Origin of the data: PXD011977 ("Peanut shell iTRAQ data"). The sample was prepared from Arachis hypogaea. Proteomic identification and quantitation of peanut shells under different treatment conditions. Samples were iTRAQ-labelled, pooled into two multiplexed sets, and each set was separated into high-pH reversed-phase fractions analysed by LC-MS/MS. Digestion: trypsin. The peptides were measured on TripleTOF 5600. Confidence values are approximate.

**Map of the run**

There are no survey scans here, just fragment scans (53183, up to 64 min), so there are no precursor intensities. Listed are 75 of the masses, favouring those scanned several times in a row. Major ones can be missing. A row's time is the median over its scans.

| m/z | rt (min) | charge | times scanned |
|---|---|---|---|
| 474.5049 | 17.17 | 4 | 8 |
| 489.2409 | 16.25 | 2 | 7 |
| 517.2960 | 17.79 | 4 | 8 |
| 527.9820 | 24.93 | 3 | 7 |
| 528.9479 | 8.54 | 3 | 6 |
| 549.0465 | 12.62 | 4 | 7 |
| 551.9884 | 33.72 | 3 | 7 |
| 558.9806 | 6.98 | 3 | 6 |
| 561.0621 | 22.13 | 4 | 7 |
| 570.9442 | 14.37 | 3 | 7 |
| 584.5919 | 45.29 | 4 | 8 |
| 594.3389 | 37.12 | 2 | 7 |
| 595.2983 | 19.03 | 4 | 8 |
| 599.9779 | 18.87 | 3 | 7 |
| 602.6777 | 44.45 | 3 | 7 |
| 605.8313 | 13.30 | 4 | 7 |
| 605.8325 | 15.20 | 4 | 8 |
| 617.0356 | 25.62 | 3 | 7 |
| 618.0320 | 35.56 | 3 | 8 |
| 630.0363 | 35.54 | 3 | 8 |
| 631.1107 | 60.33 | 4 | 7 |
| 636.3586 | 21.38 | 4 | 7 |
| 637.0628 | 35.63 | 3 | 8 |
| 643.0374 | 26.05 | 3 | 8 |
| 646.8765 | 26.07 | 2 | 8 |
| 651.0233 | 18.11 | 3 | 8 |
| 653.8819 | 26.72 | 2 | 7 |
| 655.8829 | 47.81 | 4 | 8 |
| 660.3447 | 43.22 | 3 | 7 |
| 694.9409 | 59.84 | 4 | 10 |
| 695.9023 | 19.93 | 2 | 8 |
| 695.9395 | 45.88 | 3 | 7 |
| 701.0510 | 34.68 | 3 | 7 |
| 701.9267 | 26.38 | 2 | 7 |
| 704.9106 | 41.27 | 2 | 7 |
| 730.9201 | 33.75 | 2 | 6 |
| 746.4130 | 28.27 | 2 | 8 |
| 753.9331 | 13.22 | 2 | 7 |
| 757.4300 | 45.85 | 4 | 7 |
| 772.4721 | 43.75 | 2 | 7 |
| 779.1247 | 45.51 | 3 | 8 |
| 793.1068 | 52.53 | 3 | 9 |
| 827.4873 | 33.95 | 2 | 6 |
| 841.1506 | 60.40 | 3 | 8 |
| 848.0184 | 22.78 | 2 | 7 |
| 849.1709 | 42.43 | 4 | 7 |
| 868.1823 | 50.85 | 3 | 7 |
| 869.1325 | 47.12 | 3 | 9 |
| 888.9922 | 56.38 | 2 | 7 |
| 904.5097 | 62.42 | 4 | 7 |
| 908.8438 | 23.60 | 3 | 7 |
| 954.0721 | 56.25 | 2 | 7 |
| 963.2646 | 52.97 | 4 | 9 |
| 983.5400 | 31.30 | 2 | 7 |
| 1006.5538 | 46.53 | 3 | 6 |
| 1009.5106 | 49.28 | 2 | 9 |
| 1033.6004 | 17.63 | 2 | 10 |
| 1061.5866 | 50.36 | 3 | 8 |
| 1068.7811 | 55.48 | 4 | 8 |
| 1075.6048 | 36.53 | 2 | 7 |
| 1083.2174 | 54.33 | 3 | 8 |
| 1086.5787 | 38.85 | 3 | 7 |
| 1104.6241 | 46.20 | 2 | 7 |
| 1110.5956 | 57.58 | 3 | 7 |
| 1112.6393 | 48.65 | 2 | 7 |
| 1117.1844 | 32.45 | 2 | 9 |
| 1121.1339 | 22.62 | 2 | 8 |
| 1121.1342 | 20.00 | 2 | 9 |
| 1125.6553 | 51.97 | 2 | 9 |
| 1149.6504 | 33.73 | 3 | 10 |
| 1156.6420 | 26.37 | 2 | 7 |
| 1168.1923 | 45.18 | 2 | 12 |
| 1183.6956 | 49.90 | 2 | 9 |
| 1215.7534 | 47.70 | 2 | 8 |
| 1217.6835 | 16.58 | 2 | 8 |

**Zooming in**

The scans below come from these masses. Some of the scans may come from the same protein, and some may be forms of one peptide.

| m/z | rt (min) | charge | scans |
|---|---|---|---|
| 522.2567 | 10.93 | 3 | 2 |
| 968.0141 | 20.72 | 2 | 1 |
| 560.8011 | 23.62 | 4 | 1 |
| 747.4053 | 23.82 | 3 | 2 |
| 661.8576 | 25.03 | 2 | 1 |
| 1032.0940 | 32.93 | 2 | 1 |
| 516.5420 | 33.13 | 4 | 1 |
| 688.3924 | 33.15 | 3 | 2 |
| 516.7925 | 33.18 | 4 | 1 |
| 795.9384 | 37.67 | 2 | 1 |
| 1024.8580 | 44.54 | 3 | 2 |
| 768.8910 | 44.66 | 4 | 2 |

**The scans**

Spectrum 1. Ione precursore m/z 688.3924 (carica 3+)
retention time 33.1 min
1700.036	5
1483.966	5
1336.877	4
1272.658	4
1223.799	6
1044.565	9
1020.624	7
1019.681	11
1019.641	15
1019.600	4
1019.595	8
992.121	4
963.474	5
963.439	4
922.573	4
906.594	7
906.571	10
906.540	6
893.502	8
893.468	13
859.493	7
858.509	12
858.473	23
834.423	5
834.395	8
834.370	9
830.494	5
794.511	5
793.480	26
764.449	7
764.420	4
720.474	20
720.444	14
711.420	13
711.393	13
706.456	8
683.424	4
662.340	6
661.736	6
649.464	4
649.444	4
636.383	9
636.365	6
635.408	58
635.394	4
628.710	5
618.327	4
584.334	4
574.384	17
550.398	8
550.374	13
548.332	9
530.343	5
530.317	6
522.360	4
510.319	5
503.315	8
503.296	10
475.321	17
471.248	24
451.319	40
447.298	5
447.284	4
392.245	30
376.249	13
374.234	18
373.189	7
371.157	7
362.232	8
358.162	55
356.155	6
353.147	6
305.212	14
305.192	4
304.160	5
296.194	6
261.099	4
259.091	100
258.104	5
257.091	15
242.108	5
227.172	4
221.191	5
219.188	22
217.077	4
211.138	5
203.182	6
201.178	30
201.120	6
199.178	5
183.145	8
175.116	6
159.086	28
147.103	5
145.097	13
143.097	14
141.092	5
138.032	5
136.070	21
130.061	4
Labelled peaks:
451.319,y1
858.473,b5
305.212,intact tag
376.249,b1
711.393,b4
548.332,b3
1044.565,b6
530.317,b3-18
447.284,b2
1019.600,y7
649.464,y3
Matches:
1) [+304.2054]-AATYFWPGSEVVK[+304.2054] 0.90
Source protein: Uncharacterized protein (Ahy_A05g023369, A0A445D3G2)

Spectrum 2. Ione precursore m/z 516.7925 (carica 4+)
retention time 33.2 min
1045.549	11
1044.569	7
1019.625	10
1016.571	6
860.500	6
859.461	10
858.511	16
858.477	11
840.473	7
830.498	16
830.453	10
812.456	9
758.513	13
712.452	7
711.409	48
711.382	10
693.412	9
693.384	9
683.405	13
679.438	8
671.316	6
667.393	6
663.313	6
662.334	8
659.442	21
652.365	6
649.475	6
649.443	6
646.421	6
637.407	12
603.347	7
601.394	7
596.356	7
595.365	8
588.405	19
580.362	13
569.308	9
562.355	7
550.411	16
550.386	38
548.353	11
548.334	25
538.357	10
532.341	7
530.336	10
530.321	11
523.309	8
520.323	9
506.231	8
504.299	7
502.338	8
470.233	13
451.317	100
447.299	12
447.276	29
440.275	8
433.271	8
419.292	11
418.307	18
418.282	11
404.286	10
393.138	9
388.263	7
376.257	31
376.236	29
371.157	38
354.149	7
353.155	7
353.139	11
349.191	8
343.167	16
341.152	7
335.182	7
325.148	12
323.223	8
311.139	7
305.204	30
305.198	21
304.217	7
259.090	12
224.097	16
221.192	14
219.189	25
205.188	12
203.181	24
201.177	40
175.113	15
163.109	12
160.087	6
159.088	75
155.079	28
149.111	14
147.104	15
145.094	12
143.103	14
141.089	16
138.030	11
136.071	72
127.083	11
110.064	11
Labelled peaks:
451.317,y1
711.409,b4
550.386,y2
548.334,b3
683.405,a4
858.477,b5
530.321,b3-18
419.292,a2
693.384,b4-18
433.271,y5^2
603.347,y8^2
649.443,y3
Matches:
1) [+304.2054]-AATYFWPGSEVVK[+304.2054] at M+1 0.99
Source protein: Uncharacterized protein (Ahy_A05g023369, A0A445D3G2)

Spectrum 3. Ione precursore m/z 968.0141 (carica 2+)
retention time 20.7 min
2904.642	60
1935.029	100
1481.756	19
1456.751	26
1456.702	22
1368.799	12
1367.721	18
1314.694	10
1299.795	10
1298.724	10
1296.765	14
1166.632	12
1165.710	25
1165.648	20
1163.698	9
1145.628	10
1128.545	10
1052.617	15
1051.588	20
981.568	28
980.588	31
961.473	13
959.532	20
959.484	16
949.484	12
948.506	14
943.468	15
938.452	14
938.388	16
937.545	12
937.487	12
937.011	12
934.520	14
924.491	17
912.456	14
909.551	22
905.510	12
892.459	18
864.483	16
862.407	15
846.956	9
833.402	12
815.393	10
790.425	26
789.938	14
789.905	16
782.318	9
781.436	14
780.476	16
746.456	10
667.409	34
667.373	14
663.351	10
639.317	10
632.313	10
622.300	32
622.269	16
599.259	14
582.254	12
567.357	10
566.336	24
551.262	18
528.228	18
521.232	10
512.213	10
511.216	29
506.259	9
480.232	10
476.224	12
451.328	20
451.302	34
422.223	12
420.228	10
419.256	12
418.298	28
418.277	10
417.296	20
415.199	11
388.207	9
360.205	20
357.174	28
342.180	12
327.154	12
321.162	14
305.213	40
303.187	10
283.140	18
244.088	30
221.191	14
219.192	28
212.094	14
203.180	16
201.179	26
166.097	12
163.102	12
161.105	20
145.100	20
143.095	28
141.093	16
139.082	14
Labelled peaks:
305.213,intact tag
244.088,b2
357.174,b3
566.336,y2
1165.648,y8
1051.588,y7
1481.756,y11
1367.721,y10
959.484,precursor-17^2
789.905,y12^2
780.476,y4
938.388,b9-17
639.317,b6
Matches:
1) QDLPNAMNAAEITDK[+304.2054] 0.80
2) another sequence or form 0.20
Source protein: ADP-ribosylation factor (Ahy_B09g096084, A0A444XI55), if the peptide is right

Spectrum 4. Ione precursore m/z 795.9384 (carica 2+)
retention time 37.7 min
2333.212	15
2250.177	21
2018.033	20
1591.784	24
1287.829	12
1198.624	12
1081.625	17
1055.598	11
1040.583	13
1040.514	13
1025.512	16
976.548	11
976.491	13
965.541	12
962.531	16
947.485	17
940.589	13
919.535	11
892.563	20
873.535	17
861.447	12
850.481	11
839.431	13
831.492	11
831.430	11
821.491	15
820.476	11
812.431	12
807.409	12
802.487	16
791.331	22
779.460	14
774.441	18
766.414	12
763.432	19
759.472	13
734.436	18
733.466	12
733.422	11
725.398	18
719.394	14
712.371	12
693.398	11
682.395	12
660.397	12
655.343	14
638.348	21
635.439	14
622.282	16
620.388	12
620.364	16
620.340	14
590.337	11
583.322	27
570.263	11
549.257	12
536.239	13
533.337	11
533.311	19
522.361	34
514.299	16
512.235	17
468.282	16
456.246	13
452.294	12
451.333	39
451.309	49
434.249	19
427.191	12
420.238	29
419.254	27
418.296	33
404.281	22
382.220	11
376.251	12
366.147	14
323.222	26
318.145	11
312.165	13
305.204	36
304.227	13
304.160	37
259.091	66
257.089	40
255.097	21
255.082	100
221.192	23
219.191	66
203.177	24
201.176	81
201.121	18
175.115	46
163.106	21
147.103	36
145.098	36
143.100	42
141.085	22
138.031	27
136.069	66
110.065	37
Labelled peaks: nothing assigned
Matches: not identified

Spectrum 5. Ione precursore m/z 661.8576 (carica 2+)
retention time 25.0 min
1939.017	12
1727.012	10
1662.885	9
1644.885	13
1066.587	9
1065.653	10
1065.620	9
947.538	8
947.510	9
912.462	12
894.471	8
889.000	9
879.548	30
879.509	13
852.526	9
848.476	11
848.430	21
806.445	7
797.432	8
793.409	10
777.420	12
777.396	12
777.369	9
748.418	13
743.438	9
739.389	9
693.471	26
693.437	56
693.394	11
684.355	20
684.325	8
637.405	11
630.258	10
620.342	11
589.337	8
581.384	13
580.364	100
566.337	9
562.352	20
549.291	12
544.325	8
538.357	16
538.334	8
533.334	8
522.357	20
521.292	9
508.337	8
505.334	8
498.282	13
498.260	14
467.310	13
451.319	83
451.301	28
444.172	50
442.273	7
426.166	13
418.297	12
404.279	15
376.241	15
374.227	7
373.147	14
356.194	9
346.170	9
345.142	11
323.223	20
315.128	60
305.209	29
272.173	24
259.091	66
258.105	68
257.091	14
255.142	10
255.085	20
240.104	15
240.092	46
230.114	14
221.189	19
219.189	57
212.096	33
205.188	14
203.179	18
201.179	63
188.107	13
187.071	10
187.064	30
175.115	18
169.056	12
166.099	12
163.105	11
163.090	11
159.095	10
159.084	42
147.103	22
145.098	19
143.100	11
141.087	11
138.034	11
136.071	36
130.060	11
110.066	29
Labelled peaks:
580.364,y2
451.319,y1
258.105,b3
315.128,b4
693.437,y3
444.172,b5
562.352,y2-18
230.114,a3
879.509,y4
426.166,b5-18
345.142,internal-SAGE
187.071,b2
630.258,b6
Matches:
1) [+42.0106]-GSAGEWLEK[+304.2054] 0.99
Source protein: Uncharacterized protein (Ahy_A01g000078, A0A445EJL2)

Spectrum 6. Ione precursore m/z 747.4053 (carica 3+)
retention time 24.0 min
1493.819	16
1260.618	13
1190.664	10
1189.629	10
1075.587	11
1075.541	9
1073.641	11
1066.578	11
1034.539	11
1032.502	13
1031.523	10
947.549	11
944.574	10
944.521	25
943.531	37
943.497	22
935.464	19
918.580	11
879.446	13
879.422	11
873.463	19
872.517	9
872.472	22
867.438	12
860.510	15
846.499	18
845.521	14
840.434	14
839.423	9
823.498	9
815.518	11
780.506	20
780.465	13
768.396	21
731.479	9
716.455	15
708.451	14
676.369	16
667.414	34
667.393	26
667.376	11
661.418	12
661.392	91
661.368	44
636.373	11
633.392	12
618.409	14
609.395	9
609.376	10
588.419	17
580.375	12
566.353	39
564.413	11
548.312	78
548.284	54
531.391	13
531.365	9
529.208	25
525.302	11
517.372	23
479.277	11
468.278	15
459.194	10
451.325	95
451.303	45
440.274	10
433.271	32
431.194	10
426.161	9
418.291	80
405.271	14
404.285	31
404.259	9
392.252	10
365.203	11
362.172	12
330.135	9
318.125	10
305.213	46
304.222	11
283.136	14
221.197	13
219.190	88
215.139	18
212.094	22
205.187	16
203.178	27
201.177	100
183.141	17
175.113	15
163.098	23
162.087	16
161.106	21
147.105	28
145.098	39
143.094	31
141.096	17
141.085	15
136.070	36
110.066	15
Labelled peaks:
451.325,y1
661.392,b3
305.213,intact tag
566.353,y2
943.531,b6
433.271,b1
667.393,y3
872.472,b5
405.271,a1
1260.618,b9
780.465,y4
633.392,a3
Matches:
1) [+304.2054]-QDLPNAMN[+0.9840]AAEITDK[+304.2054] 0.50
2) [+304.2054]-QDLPN[+0.9840]AMNAAEITDK[+304.2054] 0.35
3) another sequence or form 0.15
Source protein: ADP-ribosylation factor (Ahy_B09g096084, A0A444XI55)

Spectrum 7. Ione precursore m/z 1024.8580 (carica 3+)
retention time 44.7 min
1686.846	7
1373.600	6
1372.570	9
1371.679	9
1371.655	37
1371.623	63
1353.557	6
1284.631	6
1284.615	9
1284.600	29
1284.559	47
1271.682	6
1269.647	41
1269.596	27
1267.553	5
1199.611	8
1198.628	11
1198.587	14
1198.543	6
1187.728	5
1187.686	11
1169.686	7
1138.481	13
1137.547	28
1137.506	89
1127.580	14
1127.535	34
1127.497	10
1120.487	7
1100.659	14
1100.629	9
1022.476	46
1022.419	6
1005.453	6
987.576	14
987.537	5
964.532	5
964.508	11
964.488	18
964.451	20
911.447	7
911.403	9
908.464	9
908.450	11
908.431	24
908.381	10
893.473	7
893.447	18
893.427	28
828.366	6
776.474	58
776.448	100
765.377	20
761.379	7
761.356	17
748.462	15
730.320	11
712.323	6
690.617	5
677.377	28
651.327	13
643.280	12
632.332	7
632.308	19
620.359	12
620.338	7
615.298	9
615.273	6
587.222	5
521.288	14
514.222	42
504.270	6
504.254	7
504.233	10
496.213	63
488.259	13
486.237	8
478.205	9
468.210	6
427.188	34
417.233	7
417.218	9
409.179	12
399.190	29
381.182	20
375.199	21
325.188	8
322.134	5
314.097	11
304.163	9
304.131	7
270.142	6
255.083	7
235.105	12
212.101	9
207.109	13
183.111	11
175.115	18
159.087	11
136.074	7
Labelled peaks:
776.448,b5
1127.535,y9
677.377,b4
893.427,y7
1269.596,y11
964.451,y8
765.377,y6
1198.587,y21^2
521.288,b2
488.259,y4
651.327,y5
620.359,b3
1100.629,b8
417.218,y3
325.188,internal-PNL
1686.846,b13-18
136.074,imm. Y
1198.543,y10
987.537,b7
Matches:
1) [+304.2054]-SEVGVPNLSWDDTVAAYAQNYANQR 0.99
Source protein: SCP domain-containing protein (Ahy_A10g050915, A0A445BAV8)

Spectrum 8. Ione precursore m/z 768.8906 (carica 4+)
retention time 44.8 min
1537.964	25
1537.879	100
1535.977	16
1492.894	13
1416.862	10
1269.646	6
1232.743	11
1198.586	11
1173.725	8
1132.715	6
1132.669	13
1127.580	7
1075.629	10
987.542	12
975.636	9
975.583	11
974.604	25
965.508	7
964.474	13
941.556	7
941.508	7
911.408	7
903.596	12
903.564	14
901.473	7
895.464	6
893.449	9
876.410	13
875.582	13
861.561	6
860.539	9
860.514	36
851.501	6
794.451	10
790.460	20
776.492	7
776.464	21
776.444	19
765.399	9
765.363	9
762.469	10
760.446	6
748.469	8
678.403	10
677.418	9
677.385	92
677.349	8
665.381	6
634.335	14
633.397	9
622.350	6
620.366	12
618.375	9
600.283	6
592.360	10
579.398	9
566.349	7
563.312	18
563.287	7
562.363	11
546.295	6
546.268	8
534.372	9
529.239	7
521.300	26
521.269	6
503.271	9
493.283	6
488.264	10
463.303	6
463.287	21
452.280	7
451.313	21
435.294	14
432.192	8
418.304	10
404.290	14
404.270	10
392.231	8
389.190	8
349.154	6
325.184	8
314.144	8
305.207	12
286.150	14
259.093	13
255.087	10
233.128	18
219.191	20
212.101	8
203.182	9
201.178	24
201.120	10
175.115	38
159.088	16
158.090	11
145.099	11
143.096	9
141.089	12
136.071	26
Same neutral mass as scan 7, at another charge and at about the same time. The peaks in common include scan 7's b2, b3, b4, b5, b7, y4, y6 and y21^2.
Labelled peaks:
677.385,b4
521.300,b2
776.444,b5
286.150,y2-17
964.474,y8
876.410,y7-17
987.542,b7
620.366,b3
1198.586,y21^2
158.090,y1-17
488.264,y4
592.360,a3
503.271,b2-18
765.363,y6
893.449,y7
Matches:
1) [+304.2054]-SEVGVPNLSWDDTVAAYAQNYANQR 0.90
Source protein: SCP domain-containing protein (Ahy_A10g050915, A0A445BAV8)

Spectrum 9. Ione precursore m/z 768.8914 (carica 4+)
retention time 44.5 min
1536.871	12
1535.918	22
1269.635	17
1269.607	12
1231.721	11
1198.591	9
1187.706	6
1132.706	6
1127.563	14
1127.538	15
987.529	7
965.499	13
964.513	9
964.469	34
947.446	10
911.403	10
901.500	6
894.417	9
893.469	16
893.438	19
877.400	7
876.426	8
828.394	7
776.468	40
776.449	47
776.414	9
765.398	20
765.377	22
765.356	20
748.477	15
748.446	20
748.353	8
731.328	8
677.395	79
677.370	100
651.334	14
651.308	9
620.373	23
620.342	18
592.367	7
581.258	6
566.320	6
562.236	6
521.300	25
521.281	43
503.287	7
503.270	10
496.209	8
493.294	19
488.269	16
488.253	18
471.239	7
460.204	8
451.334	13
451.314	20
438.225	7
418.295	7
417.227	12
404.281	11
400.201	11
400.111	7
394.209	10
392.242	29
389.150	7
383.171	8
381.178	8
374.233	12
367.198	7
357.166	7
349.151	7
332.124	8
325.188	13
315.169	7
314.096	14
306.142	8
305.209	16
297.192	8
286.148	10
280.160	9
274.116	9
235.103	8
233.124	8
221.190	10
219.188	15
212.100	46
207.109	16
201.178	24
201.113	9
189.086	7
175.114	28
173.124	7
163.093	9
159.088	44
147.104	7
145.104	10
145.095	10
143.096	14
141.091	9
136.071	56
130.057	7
Same precursor as scan 8 and at about the same time. The peaks in common include scan 8's b4, b5, b7, y4, y6, y7 and y8.
Labelled peaks:
677.370,b4
776.449,b5
521.281,b2
964.469,y8
392.242,b1
765.356,y6
493.294,a2
893.438,y7
488.253,y4
1127.538,y9
651.334,y5
325.188,internal-PNL
417.227,y3
1269.607,y11
400.201,y3-17
286.148,y2-17
947.446,y8-17
503.270,b2-18
315.169,internal-NLS
389.150,internal-SWD
592.367,a3
471.239,y4-17
349.151,internal-NYA
987.529,b7
Matches:
1) [+304.2054]-SEVGVPNLSWDDTVAAYAQNYANQR 0.99
Source protein: SCP domain-containing protein (Ahy_A10g050915, A0A445BAV8)

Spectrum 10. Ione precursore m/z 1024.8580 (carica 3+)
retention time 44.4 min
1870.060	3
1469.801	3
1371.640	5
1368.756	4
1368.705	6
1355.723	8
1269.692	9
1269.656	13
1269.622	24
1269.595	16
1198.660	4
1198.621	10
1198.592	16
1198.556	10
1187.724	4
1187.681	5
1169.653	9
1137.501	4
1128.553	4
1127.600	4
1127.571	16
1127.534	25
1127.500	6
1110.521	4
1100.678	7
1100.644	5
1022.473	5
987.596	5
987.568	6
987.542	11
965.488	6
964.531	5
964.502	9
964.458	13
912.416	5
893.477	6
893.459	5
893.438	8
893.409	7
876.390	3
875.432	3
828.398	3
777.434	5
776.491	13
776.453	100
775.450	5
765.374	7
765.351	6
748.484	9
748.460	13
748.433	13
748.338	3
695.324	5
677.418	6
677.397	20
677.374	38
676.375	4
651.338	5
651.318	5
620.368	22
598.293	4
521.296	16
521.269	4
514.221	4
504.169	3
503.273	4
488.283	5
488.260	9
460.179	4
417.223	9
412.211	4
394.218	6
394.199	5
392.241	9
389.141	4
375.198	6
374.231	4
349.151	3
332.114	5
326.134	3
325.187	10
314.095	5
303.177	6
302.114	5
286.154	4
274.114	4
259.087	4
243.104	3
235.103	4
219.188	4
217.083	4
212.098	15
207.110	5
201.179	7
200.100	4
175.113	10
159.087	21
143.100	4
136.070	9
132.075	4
The same precursor as scan 7 and at about the same time. Shared peaks include scan 7's y4, y5, y6, y7, y8, y9, y10 and y11.
Labelled peaks:
776.453,b5
677.374,b4
1127.534,y9
620.368,b3
1269.595,y11
521.296,b2
964.458,y8
987.542,b7
325.187,internal-PNL
1198.556,y10
488.260,y4
392.241,b1
417.223,y3
1169.653,b9-18
1355.723,b10-18
893.409,y7
765.374,y6
303.177,y2
651.318,y5
302.114,internal-WD
1100.644,b8
286.154,y2-17
503.273,b2-18
217.083,internal-DT
748.338,y6-17
349.151,internal-NYA
876.390,y7-17
504.169,internal-SWDD
Matches:
1) [+304.2054]-SEVGVPNLSWDDTVAAYAQNYANQR 0.99
Source protein: SCP domain-containing protein (Ahy_A10g050915, A0A445BAV8)

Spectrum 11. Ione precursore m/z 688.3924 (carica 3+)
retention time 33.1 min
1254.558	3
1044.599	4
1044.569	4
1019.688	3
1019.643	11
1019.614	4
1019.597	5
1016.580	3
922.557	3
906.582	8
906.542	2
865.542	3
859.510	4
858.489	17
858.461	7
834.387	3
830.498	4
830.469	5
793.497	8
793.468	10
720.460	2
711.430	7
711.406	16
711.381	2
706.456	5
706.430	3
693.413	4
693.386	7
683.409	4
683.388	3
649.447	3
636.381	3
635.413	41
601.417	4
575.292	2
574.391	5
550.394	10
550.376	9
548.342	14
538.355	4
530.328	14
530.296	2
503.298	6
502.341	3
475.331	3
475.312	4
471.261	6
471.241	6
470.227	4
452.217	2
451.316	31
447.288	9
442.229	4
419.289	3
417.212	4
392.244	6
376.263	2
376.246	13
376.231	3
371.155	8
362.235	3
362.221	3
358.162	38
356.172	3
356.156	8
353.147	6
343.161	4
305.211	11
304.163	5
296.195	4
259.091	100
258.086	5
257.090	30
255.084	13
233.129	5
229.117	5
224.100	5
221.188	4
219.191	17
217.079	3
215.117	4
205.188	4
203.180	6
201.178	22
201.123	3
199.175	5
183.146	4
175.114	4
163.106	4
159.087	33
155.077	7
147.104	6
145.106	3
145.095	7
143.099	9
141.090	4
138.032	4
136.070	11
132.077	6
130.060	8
The same precursor as scan 1 and at about the same time. Recurring here: that scan's b1, b2, b3, b4, b5, y1 and y7.
Labelled peaks:
451.316,y1
711.406,b4
548.342,b3
530.328,b3-18
376.246,b1
305.211,intact tag
550.394,y2
447.288,b2
693.386,b4-18
858.461,b5
830.469,a5
1019.597,y7
683.409,a4
922.557,y6
419.289,a2
649.447,y3
865.542,y5
Matches:
1) [+304.2054]-AATYFWPGSEVVK[+304.2054] 0.99
Source protein: Uncharacterized protein (Ahy_A05g023369, A0A445D3G2)

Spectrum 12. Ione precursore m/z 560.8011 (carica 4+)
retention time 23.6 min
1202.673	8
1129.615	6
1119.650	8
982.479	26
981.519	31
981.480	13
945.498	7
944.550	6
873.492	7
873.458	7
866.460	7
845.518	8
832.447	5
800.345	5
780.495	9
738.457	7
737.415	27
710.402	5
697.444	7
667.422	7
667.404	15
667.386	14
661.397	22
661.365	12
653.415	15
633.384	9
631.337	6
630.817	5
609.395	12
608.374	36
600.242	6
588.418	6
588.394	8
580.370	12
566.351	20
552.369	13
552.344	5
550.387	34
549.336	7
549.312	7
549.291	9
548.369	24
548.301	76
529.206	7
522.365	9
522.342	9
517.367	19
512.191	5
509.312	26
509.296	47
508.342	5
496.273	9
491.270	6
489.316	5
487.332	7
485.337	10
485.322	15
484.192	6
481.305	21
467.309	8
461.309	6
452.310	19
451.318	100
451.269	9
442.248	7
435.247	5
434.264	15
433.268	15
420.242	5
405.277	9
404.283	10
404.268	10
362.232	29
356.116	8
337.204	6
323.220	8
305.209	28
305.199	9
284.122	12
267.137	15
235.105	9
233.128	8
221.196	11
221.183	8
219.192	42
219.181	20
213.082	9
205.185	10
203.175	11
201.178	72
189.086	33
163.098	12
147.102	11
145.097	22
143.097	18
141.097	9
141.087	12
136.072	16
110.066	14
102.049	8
Labelled peaks:
451.318,y1
548.301,b2
305.209,intact tag
566.351,y2
433.268,b1
667.386,y3
633.384,a3
405.277,a1
873.458,b5
549.312,y2-17
Matches:
1) [+304.2054]-QDLPN[+0.9840]AMNAAEITDK[+304.2054] 0.55
2) [+304.2054]-QDLPNAMN[+0.9840]AAEITDK[+304.2054] 0.05
3) another sequence or form 0.40
Source protein: ADP-ribosylation factor (Ahy_B09g096084, A0A444XI55), if the peptide is right

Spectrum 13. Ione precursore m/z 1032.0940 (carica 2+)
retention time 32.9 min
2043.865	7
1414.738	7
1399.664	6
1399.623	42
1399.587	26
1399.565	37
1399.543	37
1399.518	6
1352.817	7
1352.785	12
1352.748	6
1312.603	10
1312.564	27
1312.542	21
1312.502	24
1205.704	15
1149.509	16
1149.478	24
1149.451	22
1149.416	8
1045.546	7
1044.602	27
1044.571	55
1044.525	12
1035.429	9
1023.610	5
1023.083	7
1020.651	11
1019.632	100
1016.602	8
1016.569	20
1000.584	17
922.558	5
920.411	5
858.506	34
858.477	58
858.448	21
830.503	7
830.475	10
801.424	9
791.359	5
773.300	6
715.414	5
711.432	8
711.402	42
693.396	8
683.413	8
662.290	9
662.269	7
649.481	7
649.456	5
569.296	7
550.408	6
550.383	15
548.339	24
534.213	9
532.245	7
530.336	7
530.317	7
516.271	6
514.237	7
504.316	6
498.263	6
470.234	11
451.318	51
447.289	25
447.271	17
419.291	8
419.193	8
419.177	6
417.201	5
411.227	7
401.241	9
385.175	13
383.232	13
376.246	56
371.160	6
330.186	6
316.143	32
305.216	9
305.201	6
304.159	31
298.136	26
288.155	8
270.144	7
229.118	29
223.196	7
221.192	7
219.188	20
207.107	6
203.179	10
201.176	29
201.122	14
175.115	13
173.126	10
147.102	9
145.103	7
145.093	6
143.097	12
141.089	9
Same neutral mass as scan 1, at another charge and at about the same time. Recurring here: scan 1's b1, b2, b3, b4, b5, y1 and y3.
Labelled peaks:
858.477,b5
376.246,b1
451.318,y1
711.402,b4
447.289,b2
548.339,b3
1205.704,y8
550.383,y2
1044.525,b6
830.475,a5
305.216,intact tag
693.396,b4-18
419.291,a2
569.296,internal-PGSEVV
1023.083,precursor-18^2
530.317,b3-18
371.160,internal-PGSE
1352.748,y9
649.456,y3
922.558,y6
Matches:
1) [+304.2054]-AATYFWPGSEVVK[+304.2054] 0.99
Source protein: Uncharacterized protein (Ahy_A05g023369, A0A445D3G2)

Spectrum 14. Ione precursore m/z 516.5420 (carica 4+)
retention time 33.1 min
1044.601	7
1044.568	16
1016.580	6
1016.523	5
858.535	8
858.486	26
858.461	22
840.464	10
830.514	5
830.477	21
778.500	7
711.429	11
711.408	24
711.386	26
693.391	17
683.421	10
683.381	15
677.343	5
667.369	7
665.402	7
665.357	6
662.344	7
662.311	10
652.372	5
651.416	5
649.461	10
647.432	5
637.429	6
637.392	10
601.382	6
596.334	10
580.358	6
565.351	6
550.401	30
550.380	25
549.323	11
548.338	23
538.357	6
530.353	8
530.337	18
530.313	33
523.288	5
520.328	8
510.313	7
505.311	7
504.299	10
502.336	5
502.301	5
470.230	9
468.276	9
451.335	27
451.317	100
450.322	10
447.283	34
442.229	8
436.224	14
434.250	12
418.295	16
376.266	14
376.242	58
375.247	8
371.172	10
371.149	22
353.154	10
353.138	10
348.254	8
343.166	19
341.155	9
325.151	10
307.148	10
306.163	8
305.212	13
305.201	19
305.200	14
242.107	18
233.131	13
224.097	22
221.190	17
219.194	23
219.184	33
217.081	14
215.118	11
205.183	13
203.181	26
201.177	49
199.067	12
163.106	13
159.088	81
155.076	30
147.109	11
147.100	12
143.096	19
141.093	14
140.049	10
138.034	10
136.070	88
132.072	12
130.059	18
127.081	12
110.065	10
Same neutral mass as scan 1, at another charge and at about the same time. Shared peaks include that scan's b2, b3, b4, b5, y1 and y3.
Labelled peaks:
451.317,y1
447.283,b2
550.380,y2
711.408,b4
548.338,b3
858.461,b5
830.477,a5
693.391,b4-18
305.212,intact tag
649.461,y3
840.464,b5-18
348.254,a1
778.500,y4
510.313,y7^2
Matches:
1) [+304.2054]-AATYFWPGSEVVK[+304.2054] 0.99
Source protein: Uncharacterized protein (Ahy_A05g023369, A0A445D3G2)

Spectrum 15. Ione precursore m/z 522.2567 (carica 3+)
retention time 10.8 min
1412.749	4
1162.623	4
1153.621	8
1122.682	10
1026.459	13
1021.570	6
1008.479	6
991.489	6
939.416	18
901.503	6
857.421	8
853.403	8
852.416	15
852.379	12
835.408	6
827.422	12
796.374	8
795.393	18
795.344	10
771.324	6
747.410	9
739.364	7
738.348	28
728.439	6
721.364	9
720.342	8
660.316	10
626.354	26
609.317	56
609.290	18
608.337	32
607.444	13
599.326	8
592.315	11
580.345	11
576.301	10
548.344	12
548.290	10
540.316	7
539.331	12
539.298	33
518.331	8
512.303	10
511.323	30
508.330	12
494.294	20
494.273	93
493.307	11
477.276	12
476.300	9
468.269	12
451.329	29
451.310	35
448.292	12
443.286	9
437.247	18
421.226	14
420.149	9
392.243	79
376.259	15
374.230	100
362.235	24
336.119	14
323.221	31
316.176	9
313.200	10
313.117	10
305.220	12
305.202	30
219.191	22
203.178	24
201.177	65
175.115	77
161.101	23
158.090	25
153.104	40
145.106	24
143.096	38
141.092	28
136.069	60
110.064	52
Labelled peaks:
494.273,y4
392.243,b1
608.337,b3-18
511.323,a2
738.348,y6
626.354,b3
158.090,y1-17
609.290,y5
437.247,y3
939.416,y9
336.119,internal-DGY
1026.459,y10
827.422,b6
852.379,y8
720.342,y6-18
Matches:
1) [+304.2054]-SFSSGGEDGYVR 0.99
Source protein: Serine-threonine kinase receptor-associated protein (Ahy_B05g077589, A0A444Z591)

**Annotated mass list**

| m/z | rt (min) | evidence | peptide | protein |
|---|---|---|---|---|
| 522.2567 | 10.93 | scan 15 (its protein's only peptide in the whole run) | [+304.2054]-SFSSGGEDGYVR | Serine-threonine kinase receptor-associated protein (A0A444Z591) (rests on one peptide) |
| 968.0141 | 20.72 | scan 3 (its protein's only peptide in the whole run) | QDLPNAMNAAEITDK[+304.2054] (uncertain) | ADP-ribosylation factor (A0A444XI55), if the peptide is right (rests on one peptide) |
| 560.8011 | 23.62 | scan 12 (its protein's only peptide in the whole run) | [+304.2054]-QDLPN[+0.9840]AMNAAEITDK[+304.2054] (uncertain) | ADP-ribosylation factor (A0A444XI55), if the peptide is right (rests on one peptide) |
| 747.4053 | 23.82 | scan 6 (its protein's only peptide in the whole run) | [+304.2054]-QDLPNAMN[+0.9840]AAEITDK[+304.2054] (site uncertain) | ADP-ribosylation factor (A0A444XI55) (rests on one peptide) |
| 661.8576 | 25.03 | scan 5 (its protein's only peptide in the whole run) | [+42.0106]-GSAGEWLEK[+304.2054] | Uncharacterized protein (A0A445EJL2) (rests on one peptide) |
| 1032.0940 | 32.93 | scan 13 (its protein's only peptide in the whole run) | [+304.2054]-AATYFWPGSEVVK[+304.2054] | Uncharacterized protein (A0A445D3G2) (rests on one peptide) |
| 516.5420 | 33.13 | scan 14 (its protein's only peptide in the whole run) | [+304.2054]-AATYFWPGSEVVK[+304.2054] | Uncharacterized protein (A0A445D3G2) (rests on one peptide) |
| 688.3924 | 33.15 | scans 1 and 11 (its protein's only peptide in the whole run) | [+304.2054]-AATYFWPGSEVVK[+304.2054] | Uncharacterized protein (A0A445D3G2) (rests on one peptide) |
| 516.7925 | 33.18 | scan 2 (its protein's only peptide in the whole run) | [+304.2054]-AATYFWPGSEVVK[+304.2054] at M+1 | Uncharacterized protein (A0A445D3G2) (rests on one peptide) |
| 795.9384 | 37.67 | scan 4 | unknown | - |
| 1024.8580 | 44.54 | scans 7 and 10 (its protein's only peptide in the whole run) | [+304.2054]-SEVGVPNLSWDDTVAAYAQNYANQR | SCP domain-containing protein (A0A445BAV8) (rests on one peptide) |
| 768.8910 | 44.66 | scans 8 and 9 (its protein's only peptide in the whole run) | [+304.2054]-SEVGVPNLSWDDTVAAYAQNYANQR | SCP domain-containing protein (A0A445BAV8) (rests on one peptide) |